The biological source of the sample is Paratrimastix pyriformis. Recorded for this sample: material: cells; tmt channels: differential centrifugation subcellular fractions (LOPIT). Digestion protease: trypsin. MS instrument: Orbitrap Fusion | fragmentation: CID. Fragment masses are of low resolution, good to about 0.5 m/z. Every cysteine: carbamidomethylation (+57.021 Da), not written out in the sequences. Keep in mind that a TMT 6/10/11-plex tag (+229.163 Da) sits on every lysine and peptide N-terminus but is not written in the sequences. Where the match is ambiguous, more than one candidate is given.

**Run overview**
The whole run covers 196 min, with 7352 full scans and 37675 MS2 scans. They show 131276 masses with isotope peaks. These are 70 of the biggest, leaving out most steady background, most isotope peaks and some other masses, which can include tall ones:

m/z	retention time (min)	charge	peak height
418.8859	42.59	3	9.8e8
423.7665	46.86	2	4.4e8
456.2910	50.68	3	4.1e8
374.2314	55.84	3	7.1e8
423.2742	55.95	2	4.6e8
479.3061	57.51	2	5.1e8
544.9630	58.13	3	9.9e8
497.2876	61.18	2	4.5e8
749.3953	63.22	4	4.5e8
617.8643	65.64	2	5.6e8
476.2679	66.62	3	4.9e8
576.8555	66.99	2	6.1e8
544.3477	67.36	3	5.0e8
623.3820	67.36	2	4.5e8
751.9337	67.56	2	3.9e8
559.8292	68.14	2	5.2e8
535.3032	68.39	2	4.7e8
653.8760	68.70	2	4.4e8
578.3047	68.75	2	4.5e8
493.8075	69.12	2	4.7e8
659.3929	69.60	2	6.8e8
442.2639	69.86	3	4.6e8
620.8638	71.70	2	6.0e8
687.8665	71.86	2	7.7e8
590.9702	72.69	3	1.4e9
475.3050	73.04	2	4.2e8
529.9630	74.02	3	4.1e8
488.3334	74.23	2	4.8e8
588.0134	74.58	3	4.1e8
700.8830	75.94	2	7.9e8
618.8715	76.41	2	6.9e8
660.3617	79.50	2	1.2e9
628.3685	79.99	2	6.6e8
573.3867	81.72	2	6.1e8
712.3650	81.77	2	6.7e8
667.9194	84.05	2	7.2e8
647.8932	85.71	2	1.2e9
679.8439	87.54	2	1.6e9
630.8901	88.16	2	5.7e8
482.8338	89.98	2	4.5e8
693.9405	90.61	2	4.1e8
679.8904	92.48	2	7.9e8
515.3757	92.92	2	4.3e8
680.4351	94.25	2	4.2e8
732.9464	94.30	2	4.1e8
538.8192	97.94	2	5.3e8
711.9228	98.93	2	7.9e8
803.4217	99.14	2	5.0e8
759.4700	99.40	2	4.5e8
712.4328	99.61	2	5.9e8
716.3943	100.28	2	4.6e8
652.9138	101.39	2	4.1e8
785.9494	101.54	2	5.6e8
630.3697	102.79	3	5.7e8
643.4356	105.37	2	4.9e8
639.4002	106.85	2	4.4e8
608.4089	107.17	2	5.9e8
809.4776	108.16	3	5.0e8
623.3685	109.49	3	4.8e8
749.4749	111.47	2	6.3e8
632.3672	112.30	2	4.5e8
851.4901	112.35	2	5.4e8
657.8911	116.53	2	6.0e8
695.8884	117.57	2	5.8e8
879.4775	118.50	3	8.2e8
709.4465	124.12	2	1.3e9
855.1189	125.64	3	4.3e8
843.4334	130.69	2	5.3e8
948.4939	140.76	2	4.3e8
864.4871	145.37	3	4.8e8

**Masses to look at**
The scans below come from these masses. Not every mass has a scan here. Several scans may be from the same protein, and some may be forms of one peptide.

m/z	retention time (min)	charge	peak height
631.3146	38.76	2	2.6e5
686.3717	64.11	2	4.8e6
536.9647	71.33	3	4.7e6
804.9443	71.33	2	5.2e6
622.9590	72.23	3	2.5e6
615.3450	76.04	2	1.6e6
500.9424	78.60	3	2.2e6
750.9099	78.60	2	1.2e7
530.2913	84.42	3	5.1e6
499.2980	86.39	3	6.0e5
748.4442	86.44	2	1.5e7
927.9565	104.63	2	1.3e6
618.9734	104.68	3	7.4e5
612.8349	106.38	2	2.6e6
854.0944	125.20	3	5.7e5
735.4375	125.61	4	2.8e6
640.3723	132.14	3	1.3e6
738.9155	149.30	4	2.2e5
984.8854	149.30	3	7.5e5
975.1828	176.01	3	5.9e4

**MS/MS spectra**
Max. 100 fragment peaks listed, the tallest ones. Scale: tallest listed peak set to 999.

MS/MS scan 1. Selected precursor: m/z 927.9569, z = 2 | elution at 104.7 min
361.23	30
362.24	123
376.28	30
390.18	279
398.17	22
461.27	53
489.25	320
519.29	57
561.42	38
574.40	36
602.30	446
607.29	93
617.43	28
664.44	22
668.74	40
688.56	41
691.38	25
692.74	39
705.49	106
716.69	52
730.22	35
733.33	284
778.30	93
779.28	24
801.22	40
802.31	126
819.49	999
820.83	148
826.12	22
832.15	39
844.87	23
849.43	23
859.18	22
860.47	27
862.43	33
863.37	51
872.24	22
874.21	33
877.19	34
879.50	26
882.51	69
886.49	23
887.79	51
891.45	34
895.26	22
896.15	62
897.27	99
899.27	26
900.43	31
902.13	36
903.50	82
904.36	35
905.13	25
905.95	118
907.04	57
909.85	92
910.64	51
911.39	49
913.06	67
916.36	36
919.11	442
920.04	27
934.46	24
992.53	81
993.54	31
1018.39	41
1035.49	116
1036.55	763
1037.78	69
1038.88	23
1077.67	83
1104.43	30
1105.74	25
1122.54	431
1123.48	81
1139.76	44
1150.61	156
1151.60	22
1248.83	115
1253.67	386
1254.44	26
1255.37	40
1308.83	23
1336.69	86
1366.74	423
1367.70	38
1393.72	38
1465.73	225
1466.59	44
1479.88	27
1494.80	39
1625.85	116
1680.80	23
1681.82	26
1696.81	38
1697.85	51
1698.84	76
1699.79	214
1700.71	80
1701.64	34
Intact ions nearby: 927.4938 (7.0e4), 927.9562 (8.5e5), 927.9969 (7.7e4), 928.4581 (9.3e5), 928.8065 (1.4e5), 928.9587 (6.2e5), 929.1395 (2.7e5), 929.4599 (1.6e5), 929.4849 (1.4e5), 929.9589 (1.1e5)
Peptide matches:
1. CVLMSTDNWGTVSR (almost certain)
Peak labels:
- y3+, 361.23
- a1+, 362.24
- b1+, 390.18
- a2+, 461.27
- b2+, 489.25
- y5+, 519.29
- a3+, 574.40
- b3+, 602.30
- y6+, 705.49
- b4+, 733.33
- b5-H2O+ or y7-NH3+, 802.31
- y7+, 819.49
- b6-H2O+, 903.50
- b6-H2O+ isotope, 904.36
- parent-H2O++, 919.11
- y8+, 934.46
- y9+, 1035.49
- b7+, 1036.55
- y10+, 1122.54
- y10+ isotope, 1123.48
- b8+, 1150.61
- b8+ isotope, 1151.60
- y11+, 1253.67
- b9+, 1336.69
- y12+, 1366.74
- y12+ isotope, 1367.70
- b10+, 1393.72
- y13+, 1465.73
- y13+ isotope, 1466.59
- b11+, 1494.80
- b13+, 1680.80
- b13+ isotope, 1681.82

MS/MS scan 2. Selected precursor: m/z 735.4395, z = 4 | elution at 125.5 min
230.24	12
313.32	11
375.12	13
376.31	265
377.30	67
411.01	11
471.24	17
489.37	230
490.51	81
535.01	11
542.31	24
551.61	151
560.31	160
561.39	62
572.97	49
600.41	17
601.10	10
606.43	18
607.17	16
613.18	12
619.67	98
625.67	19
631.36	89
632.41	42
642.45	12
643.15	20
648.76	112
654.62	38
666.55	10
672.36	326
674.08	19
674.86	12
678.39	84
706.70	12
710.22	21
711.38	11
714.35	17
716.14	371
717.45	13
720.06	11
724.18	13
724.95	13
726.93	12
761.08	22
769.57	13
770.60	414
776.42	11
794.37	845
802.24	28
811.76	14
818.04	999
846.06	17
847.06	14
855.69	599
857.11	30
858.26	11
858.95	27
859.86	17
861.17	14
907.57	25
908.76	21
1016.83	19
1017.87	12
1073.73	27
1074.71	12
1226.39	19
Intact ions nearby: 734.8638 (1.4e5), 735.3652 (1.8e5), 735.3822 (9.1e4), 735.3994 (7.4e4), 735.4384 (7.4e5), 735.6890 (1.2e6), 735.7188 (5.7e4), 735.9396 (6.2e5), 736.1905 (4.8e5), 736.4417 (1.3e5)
Peptide matches:
1. RPHAEPALPPPPLLTGSALYAALK (almost certain)
Peak labels:
- y1+, 376.31
- y1+ isotope, 377.30
- y2+, 489.37
- y2+ isotope, 490.51
- y3-H2O+, 542.31
- b8++, 551.61
- y3+, 560.31
- y3+ isotope, 561.39
- b14+++, 572.97
- b16-H2O+++ or b16-NH3+++, 619.67
- y4+, 631.36
- y4+ isotope, 632.41
- b17+++, 654.62
- b18+++, 678.39
- b19+++, 716.14
- b20+++, 770.60
- y5+, 794.37
- b14++, 858.95
- y6+, 907.57

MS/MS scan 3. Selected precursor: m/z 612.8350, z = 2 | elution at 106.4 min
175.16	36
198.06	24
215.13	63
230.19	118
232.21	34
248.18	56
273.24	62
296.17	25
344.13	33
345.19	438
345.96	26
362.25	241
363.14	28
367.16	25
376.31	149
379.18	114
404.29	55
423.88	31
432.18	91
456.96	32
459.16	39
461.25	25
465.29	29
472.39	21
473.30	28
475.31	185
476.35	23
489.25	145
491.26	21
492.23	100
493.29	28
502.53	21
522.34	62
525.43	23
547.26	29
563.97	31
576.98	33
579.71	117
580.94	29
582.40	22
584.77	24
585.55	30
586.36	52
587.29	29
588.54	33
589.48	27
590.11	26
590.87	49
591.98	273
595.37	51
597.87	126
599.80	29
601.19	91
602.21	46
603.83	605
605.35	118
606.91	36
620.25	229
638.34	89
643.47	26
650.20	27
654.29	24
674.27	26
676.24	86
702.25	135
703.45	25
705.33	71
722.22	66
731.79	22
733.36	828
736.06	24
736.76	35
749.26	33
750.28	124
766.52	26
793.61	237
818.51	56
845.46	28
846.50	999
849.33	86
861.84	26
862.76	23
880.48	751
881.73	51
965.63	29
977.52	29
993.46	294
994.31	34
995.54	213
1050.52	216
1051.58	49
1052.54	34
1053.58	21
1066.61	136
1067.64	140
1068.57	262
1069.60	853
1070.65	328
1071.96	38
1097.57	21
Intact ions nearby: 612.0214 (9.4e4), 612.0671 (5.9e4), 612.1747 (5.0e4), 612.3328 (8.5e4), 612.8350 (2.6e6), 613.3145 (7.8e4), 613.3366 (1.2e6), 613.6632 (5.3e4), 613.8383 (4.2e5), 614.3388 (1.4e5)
Peptide matches:
1. DSGMLLFGR (almost certain)
Peak labels:
- y1+, 175.16
- y2-NH3+, 215.13
- y2+, 232.21
- b1+, 345.19
- y3-NH3+, 362.25
- y3-NH3+ isotope, 363.14
- y3+, 379.18
- a2+, 404.29
- b2+, 432.18
- a3+, 461.25
- y4-NH3+, 475.31
- y4-NH3+ isotope, 476.35
- b3+, 489.25
- y4+, 492.23
- y4+ isotope, 493.29
- parent-H2O++, 603.83
- y5+, 605.35
- b4+, 620.25
- a5+, 705.33
- b5+, 733.36
- y7+, 793.61
- b6+, 846.50
- y8+, 880.48
- b7+, 993.46
- b7+ isotope, 994.31
- b8+, 1050.52
- b8+ isotope, 1051.58

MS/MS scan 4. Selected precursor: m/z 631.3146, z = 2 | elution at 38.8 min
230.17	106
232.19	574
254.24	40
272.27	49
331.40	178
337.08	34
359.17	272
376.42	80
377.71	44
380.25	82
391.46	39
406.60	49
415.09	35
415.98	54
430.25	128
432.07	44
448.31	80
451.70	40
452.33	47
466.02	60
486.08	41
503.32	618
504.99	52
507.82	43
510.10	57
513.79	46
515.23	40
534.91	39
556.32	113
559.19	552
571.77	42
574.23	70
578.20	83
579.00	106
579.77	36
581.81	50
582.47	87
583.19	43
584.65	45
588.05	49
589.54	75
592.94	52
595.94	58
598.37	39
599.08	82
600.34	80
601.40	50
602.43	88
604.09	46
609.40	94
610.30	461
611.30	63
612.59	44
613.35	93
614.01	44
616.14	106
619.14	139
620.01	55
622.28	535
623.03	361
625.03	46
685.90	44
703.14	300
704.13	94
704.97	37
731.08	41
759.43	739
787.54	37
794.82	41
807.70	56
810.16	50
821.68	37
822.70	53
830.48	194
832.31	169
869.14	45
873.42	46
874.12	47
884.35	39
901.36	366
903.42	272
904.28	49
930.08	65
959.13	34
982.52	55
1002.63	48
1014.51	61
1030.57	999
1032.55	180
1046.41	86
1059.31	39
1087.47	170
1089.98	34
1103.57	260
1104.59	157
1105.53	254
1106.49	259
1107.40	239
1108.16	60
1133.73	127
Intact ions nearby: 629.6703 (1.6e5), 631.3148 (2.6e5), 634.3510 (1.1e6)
Peptide matches:
1. EAEAEAAEGR (almost certain)
Peak labels:
- y2+, 232.19
- a1+, 331.40
- b1+, 359.17
- b2+, 430.25
- y4+, 432.07
- y5+, 503.32
- b3+, 559.19
- a4+, 602.43
- parent-H2O++, 622.28
- y7+, 703.14
- y7+ isotope, 704.13
- b5+, 759.43
- b6+, 830.48
- y8+, 832.31
- b7+, 901.36
- y9+, 903.42
- y9+ isotope, 904.28
- b8+, 1030.57
- b9+, 1087.47

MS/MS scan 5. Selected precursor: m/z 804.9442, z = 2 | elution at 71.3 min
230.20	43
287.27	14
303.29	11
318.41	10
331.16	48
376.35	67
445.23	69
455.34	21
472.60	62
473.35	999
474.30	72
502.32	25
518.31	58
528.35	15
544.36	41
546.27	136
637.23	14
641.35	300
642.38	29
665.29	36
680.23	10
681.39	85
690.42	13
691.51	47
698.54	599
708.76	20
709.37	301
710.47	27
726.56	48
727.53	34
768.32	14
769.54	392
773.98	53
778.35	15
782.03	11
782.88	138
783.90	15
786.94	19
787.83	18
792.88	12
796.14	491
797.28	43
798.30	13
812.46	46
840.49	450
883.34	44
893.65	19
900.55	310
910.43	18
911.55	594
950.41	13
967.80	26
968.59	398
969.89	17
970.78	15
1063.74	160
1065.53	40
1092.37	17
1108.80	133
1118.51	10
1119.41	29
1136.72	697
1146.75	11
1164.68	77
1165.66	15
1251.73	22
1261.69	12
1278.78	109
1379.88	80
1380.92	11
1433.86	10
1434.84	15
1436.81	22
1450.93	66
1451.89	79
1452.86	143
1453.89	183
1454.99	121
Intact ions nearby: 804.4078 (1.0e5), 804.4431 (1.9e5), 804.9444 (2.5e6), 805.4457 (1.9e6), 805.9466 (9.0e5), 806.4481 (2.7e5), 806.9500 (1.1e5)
Peptide matches:
1. TNTYMAGPAPK (almost certain)
Peak labels:
- b1+, 331.16
- y1+, 376.35
- b2+, 445.23
- y2-H2O+, 455.34
- y2+, 473.35
- y2+ isotope, 474.30
- a3+, 518.31
- y3+, 544.36
- b3+, 546.27
- y4+, 641.35
- y4+ isotope, 642.38
- a4+, 681.39
- b4-H2O+, 691.51
- y5+, 698.54
- b4+, 709.37
- b4+ isotope, 710.47
- y6+, 769.54
- parent-H2O++, 796.14
- a5+, 812.46
- b5+, 840.49
- y7+, 900.55
- b6+, 911.55
- b7+, 968.59
- y8+, 1063.74
- b8+, 1065.53
- b9+, 1136.72
- y9+, 1164.68
- y9+ isotope, 1165.66
- y10+, 1278.78

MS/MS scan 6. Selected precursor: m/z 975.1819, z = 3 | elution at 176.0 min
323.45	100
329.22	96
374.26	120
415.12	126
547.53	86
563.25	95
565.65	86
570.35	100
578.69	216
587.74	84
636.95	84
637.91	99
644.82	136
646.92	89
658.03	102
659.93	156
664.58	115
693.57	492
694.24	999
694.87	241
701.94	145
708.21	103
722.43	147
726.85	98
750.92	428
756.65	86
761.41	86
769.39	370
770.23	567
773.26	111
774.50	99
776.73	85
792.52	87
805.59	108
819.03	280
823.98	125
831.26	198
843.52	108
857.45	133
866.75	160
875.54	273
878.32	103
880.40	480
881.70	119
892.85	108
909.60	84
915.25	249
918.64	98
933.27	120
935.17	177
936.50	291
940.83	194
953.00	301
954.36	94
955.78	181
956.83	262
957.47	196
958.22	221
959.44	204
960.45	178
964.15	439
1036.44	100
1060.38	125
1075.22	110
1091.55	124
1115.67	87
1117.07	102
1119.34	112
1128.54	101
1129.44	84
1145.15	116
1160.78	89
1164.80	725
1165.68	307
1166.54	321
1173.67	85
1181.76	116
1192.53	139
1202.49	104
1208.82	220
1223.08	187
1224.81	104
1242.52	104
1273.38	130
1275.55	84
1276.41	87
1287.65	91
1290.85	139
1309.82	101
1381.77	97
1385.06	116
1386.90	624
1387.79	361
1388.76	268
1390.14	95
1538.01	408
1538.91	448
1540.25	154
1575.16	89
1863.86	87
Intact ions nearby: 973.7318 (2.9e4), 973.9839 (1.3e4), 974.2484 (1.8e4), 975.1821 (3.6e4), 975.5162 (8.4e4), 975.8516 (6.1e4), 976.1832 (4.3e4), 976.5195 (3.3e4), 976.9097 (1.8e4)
Peptide matches:
1. IMLADGETINVPLYPMPPYVSAFR (almost certain)
Peak labels:
- y11++, 664.58
- b11++, 694.24
- y13++, 769.39
- y14++, 819.03
- b14++, 880.40
- y8-H2O+, 918.64
- y8+, 936.50
- y10+, 1164.80
- y10+ isotope, 1165.68
- b20++, 1223.08
- b10+, 1287.65
- y11-H2O+, 1309.82
- b11+, 1386.90
- b11+ isotope, 1387.79
- y13+, 1538.01
- y13+ isotope, 1538.91

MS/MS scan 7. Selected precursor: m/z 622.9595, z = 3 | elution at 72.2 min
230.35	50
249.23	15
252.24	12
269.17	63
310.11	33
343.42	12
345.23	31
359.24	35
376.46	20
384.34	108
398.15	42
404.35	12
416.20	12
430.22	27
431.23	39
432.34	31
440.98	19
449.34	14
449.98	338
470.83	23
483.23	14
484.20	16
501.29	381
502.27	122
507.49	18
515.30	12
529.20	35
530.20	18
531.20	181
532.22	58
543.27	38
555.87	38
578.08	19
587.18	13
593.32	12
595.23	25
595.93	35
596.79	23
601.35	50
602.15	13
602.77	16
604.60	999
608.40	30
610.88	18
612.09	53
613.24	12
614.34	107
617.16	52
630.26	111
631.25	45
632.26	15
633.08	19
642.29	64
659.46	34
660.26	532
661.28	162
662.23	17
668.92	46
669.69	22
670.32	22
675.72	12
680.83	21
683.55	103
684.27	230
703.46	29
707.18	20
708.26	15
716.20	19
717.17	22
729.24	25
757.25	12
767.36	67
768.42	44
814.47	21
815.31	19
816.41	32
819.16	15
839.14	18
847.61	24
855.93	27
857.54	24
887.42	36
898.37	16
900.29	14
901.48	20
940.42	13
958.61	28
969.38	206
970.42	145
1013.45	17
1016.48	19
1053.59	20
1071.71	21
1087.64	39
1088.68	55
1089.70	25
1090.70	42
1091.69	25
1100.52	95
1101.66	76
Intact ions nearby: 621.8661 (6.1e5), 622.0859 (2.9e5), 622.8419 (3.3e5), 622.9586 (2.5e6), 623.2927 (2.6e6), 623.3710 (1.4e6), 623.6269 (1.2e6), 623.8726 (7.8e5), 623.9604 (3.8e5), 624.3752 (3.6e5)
Peptide matches:
1. WDEPPDMHEPTQR (almost certain)
Peak labels:
- y6++, 384.34
- y7++, 449.98
- y4+, 501.29
- y4+ isotope, 502.27
- b2+, 531.20
- b2+ isotope, 532.22
- y9++, 555.87
- y10++, 604.60
- y5+, 630.26
- y5+ isotope, 631.25
- b3-H2O+, 642.29
- b3+, 660.26
- b3+ isotope, 661.28
- y11++, 668.92
- b9++, 684.27
- y6+, 767.36
- b6+, 969.38
- b6+ isotope, 970.42
- b7+, 1100.52
- b7+ isotope, 1101.66

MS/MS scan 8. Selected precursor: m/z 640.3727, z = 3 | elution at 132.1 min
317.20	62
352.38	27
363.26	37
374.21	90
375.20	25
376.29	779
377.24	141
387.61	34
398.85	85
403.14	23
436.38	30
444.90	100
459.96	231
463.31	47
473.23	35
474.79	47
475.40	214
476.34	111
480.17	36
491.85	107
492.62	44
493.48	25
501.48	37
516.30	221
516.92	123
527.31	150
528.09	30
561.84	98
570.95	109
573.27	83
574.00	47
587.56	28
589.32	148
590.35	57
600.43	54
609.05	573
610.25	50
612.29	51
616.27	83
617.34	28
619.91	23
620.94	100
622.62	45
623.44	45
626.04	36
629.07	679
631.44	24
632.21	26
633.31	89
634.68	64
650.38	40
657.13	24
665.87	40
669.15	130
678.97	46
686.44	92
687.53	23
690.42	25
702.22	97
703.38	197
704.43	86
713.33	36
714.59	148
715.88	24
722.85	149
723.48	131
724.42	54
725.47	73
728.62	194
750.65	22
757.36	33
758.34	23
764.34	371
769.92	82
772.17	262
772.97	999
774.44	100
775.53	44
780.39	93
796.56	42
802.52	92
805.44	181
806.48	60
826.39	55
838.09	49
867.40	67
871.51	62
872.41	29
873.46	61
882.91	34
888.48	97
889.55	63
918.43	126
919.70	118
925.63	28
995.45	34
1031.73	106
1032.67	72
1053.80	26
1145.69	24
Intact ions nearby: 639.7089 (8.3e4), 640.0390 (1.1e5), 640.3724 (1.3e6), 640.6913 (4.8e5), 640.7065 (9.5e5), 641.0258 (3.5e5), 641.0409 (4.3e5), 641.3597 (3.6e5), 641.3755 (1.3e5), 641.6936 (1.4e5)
Peptide matches: unassigned

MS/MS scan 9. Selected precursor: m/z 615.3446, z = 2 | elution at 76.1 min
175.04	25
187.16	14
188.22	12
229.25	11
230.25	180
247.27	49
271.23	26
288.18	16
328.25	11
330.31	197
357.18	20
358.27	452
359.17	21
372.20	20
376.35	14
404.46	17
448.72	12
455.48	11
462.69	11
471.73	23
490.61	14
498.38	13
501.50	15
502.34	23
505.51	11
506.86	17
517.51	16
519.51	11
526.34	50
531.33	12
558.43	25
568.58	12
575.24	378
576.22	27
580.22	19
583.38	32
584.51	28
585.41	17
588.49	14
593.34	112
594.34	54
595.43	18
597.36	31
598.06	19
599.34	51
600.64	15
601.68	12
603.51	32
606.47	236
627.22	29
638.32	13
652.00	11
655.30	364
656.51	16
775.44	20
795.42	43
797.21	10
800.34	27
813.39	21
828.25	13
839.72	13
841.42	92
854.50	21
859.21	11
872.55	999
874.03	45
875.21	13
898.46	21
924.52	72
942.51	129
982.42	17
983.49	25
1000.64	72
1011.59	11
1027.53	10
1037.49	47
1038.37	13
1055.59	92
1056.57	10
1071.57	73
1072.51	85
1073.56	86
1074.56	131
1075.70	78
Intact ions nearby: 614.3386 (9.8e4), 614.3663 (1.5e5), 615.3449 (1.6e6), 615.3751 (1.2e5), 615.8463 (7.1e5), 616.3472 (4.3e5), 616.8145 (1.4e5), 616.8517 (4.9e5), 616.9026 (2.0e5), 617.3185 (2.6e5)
Peptide matches:
1. QPAEWTIR (almost certain)
Peak labels:
- y1+, 175.04
- y2-NH3+, 271.23
- a1+, 330.31
- b1+, 358.27
- b1+ isotope, 359.17
- y3-NH3+, 372.20
- b3+, 526.34
- y4+, 575.24
- y4+ isotope, 576.22
- parent-H2O++, 606.47
- b4+, 655.30
- b5+, 841.42
- y7-H2O+, 854.50
- y7+, 872.55
- b6-H2O+, 924.52
- b6+, 942.51
- b7-H2O+, 1037.49
- b7-H2O+ isotope, 1038.37
- b7+, 1055.59
- b7+ isotope, 1056.57

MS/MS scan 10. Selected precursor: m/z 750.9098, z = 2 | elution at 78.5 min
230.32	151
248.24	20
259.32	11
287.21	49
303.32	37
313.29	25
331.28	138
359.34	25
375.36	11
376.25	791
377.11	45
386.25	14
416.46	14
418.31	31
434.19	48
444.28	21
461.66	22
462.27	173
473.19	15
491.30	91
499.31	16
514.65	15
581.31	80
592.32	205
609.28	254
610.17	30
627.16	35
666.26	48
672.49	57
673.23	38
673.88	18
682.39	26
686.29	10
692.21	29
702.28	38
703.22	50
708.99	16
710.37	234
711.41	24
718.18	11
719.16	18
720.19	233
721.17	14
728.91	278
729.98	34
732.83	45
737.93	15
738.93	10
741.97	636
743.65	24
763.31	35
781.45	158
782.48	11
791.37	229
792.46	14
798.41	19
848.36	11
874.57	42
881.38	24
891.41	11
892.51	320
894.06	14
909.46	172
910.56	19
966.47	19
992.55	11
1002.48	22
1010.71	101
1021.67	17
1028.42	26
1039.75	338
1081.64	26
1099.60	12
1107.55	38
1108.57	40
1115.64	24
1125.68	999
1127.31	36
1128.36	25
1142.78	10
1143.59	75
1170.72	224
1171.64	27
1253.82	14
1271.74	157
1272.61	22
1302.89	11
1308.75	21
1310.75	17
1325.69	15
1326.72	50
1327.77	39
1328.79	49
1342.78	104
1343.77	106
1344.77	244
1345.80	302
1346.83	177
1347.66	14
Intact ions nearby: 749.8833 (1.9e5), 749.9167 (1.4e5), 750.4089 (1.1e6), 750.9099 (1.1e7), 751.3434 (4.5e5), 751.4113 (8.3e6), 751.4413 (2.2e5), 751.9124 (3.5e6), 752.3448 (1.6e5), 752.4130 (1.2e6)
Peptide matches:
1. TMFTAQTDK (almost certain)
Peak labels:
- a1+, 303.32
- b1+, 331.28
- y1-NH3+, 359.34
- y1+, 376.25
- y1+ isotope, 377.11
- a2+, 434.19
- b2-H2O+, 444.28
- b2+, 462.27
- y2+, 491.30
- a3+, 581.31
- y3+, 592.32
- b3+, 609.28
- b3+ isotope, 610.17
- a4+, 682.39
- b4+, 710.37
- b4+ isotope, 711.41
- parent-H2O++, 741.97
- b5-H2O+, 763.31
- b5+, 781.45
- b5+ isotope, 782.48
- y5+, 791.37
- y5+ isotope, 792.46
- y6-H2O+, 874.57
- y6+, 892.51
- b6+, 909.46
- b6+ isotope, 910.56
- b7+, 1010.71
- y7+, 1039.75
- b8-H2O+, 1107.55
- b8-NH3+, 1108.57
- b8+, 1125.68
- y8+, 1170.72
- y8+ isotope, 1171.64

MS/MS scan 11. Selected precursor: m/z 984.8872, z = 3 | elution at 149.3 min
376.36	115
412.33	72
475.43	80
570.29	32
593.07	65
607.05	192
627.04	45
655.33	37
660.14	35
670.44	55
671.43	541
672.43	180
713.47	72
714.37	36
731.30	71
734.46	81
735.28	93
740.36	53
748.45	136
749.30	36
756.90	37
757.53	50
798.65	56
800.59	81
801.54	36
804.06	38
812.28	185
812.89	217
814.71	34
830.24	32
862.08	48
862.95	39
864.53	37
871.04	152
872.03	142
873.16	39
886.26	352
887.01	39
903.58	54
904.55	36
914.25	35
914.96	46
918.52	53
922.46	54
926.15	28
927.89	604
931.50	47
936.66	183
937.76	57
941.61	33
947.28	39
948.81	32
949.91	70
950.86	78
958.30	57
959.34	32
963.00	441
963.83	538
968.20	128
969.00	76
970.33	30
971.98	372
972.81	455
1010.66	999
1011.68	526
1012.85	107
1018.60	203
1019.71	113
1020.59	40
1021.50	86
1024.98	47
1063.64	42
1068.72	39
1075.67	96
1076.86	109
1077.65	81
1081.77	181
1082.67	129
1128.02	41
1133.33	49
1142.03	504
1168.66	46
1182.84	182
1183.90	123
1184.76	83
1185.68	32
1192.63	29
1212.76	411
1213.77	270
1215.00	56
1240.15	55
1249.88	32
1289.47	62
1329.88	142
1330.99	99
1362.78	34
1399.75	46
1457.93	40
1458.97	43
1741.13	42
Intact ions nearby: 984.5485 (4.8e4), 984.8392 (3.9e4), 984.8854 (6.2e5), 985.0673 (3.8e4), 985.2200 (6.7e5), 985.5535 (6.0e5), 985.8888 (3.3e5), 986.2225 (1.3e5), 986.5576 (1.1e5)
Peptide matches:
1. LLNGLYDGHPWQFTAPLEPVVK (almost certain)
Peak labels:
- y1+, 376.36
- y2+, 475.43
- b9++, 607.05
- y4+, 671.43
- y4+ isotope, 672.43
- b11++, 748.45
- y5+, 800.59
- y5+ isotope, 801.54
- b12++, 812.89
- y13++ or y21+++, 871.04
- b13++, 886.26
- b6+, 903.58
- b6+ isotope, 904.55
- b14++, 936.66
- b15-H2O++, 963.00
- y15++, 968.20
- b15++, 971.98
- y7+, 1010.66
- y7+ isotope, 1011.68
- b7+, 1018.60
- b7+ isotope, 1019.71
- b8+, 1075.67
- y8+, 1081.77
- y8+ isotope, 1082.67
- b18++, 1142.03
- y9+, 1182.84
- y9+ isotope, 1183.90
- b9+, 1212.76
- b9+ isotope, 1213.77
- b21++, 1289.47
- y10+, 1329.88
- y10+ isotope, 1330.99
- y11+, 1457.93
- y11+ isotope, 1458.97
- y13+, 1741.13

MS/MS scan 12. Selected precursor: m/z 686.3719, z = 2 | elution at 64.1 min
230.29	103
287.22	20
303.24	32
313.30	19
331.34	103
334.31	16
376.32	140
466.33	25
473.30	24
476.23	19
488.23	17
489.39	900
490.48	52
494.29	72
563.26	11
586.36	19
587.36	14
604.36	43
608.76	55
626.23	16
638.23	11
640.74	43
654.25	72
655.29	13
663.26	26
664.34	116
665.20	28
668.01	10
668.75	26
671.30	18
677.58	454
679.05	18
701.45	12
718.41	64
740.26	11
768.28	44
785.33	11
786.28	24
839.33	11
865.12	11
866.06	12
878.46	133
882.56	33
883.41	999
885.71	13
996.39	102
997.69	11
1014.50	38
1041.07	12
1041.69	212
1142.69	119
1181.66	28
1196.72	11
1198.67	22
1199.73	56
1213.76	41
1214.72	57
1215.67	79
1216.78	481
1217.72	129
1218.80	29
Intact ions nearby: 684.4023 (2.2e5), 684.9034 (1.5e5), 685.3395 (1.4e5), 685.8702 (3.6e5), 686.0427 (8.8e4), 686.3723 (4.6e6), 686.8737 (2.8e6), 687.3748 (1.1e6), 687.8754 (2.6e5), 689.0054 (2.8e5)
Peptide matches:
1. TYCNDLK (almost certain)
Peak labels:
- a1+, 303.24
- b1+, 331.34
- y1+, 376.32
- a2+, 466.33
- y2+, 489.39
- y2+ isotope, 490.48
- b2+, 494.29
- y3+, 604.36
- b3+, 654.25
- b3+ isotope, 655.29
- parent-H2O++, 677.58
- y4+, 718.41
- b4+, 768.28
- y5+, 878.46
- b5+, 883.41
- b6+, 996.39
- y6+, 1041.69

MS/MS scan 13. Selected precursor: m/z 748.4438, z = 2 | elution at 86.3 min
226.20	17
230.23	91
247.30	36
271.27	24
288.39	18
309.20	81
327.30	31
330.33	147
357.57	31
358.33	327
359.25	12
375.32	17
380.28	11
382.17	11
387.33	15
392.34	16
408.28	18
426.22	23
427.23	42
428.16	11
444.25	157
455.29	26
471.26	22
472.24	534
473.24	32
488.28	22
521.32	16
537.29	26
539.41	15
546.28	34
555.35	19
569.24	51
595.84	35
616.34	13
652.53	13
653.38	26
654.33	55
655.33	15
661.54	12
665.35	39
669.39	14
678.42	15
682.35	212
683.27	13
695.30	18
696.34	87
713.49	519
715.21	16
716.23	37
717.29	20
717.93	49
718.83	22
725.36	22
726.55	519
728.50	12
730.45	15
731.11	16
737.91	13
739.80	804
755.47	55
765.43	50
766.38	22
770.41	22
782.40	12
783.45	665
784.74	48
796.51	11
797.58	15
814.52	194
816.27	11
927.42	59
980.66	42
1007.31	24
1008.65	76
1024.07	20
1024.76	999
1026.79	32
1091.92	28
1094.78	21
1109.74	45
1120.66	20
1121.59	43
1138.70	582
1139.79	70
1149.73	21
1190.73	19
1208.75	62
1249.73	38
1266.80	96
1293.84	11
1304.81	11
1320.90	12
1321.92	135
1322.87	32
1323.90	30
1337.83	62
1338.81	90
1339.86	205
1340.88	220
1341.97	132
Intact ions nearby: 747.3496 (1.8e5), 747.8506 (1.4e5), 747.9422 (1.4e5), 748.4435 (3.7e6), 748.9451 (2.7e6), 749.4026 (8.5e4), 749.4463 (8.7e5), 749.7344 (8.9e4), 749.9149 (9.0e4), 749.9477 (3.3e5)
Peptide matches:
1. QNPLTPQTVLR (almost certain)
Peak labels:
- y2-NH3+, 271.27
- a1+, 330.33
- b1+, 358.33
- b1+ isotope, 359.25
- a2+, 444.25
- b2-NH3+, 455.29
- y4-NH3+, 471.26
- b2+, 472.24
- b2+ isotope, 473.24
- y4+, 488.28
- b3+, 569.24
- b4-NH3+, 665.35
- b4+, 682.35
- b4+ isotope, 683.27
- y6+, 713.49
- parent-H2O++, 739.80
- a5+, 755.47
- b5-H2O+, 765.43
- b5-H2O+ isotope, 766.38
- b5+, 783.45
- y7+, 814.52
- a7+, 980.66
- b7+, 1008.65
- y9+, 1024.76
- b8+, 1109.74
- y10-NH3+, 1121.59
- y10+, 1138.70
- y10+ isotope, 1139.79
- b9+, 1208.75
- b10+, 1321.92
- b10+ isotope, 1322.87

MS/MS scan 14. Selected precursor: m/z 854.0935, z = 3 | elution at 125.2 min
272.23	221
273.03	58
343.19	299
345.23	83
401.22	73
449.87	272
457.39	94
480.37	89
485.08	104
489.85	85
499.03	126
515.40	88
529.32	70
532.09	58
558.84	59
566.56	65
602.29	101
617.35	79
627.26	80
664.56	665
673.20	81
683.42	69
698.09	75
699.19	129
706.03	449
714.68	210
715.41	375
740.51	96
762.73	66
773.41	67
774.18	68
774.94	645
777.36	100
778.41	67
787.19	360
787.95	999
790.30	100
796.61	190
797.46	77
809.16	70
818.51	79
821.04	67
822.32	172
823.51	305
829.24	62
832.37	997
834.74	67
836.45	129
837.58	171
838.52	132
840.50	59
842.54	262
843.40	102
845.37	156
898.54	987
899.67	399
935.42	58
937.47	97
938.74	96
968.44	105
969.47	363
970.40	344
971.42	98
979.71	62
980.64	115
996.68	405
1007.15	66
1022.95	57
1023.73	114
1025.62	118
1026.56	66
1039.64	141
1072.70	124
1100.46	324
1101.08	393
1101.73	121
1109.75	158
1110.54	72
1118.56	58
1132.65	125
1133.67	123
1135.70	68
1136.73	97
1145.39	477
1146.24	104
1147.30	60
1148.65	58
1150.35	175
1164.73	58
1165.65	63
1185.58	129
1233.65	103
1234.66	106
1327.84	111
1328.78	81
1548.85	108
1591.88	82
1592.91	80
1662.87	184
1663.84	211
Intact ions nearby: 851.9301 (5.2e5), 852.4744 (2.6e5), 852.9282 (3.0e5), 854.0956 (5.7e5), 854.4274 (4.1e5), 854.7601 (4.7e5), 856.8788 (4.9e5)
Peptide matches:
1. DALTFCLNYTYAPQASTAAPR (almost certain)
Peak labels:
- y2+, 272.23
- y3+, 343.19
- b1+, 345.23
- y8++, 401.22
- y9++, 449.87
- y5+, 515.40
- b3+, 529.32
- y6+, 602.29
- y12++, 617.35
- b9++, 664.56
- y13++, 699.19
- b10-H2O++, 706.03
- b5+, 777.36
- b11++, 796.61
- b12++, 832.37
- y9+, 898.54
- y9+ isotope, 899.67
- b14-H2O++, 935.42
- b6+, 937.47
- y10+, 969.47
- b16++, 1023.73
- b18++, 1109.75
- y11+, 1132.65
- b19++, 1145.39
- b8+, 1164.73
- y12+, 1233.65
- b9+, 1327.84
- b9+ isotope, 1328.78
- b11+, 1591.88
- b11+ isotope, 1592.91
- b12+, 1662.87
- b12+ isotope, 1663.84

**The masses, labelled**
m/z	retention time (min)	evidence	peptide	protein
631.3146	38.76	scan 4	EAEAEAAEGR	Smad nuclear-interacting protein 1 (A0ABQ8UNQ1)
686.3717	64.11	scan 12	TYCNDLK	Glycosyl group 1 family protein (A0ABQ8UA14)
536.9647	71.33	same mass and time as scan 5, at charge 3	TNTYMAGPAPK	cysteine--tRNA ligase (A0ABQ8UL42)
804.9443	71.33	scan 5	TNTYMAGPAPK	cysteine--tRNA ligase (A0ABQ8UL42)
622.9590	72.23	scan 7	WDEPPDMHEPTQR	Smad nuclear-interacting protein 1 (A0ABQ8UNQ1)
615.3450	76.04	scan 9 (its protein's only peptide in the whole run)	QPAEWTIR	Nuclear protein localization protein 4 (A0ABQ8UJ45) (rests on one peptide)
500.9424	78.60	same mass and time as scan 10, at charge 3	TMFTAQTDK	cysteine--tRNA ligase (A0ABQ8UL42)
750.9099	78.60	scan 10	TMFTAQTDK	cysteine--tRNA ligase (A0ABQ8UL42)
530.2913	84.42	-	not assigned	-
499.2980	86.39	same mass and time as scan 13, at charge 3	QNPLTPQTVLR	cysteine--tRNA ligase (A0ABQ8UL42)
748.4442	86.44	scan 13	QNPLTPQTVLR	cysteine--tRNA ligase (A0ABQ8UL42)
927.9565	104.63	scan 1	CVLMSTDNWGTVSR	Glycosyl group 1 family protein (A0ABQ8UA14)
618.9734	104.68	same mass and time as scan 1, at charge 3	CVLMSTDNWGTVSR	Glycosyl group 1 family protein (A0ABQ8UA14)
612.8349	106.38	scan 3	DSGMLLFGR	Glycosyl group 1 family protein (A0ABQ8UA14)
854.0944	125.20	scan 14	DALTFCLNYTYAPQASTAAPR	Glycosyl group 1 family protein (A0ABQ8UA14)
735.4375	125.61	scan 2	RPHAEPALPPPPLLTGSALYAALK	Glycosyl group 1 family protein (A0ABQ8UA14)
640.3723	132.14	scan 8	not assigned	-
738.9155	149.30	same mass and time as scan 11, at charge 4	LLNGLYDGHPWQFTAPLEPVVK	Glycosyl group 1 family protein (A0ABQ8UA14)
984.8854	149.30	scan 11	LLNGLYDGHPWQFTAPLEPVVK	Glycosyl group 1 family protein (A0ABQ8UA14)
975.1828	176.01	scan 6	IMLADGETINVPLYPMPPYVSAFR	Glycosyl group 1 family protein (A0ABQ8UA14)

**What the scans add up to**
- Scans 1, 2, 3, 6, 11, 12 and 14: 7 peptides of Glycosyl group 1 family protein (PAPYR_8754, A0ABQ8UA14). These scans cover residues 222-243, 247-267, 727-735, 800-823, 1323-1346 and 2306-2326 of its 2661 residues.
- Scans 4 and 7: 2 peptides of Smad nuclear-interacting protein 1 (PAPYR_4393, A0ABQ8UNQ1). These scans cover residues 47-59 and 233-242 of its 270 residues.
- Scans 5, 10 and 13: 3 peptides of cysteine--tRNA ligase (PAPYR_3991, A0ABQ8UL42). These scans cover residues 456-466, 522-532 and 605-613 of its 671 residues.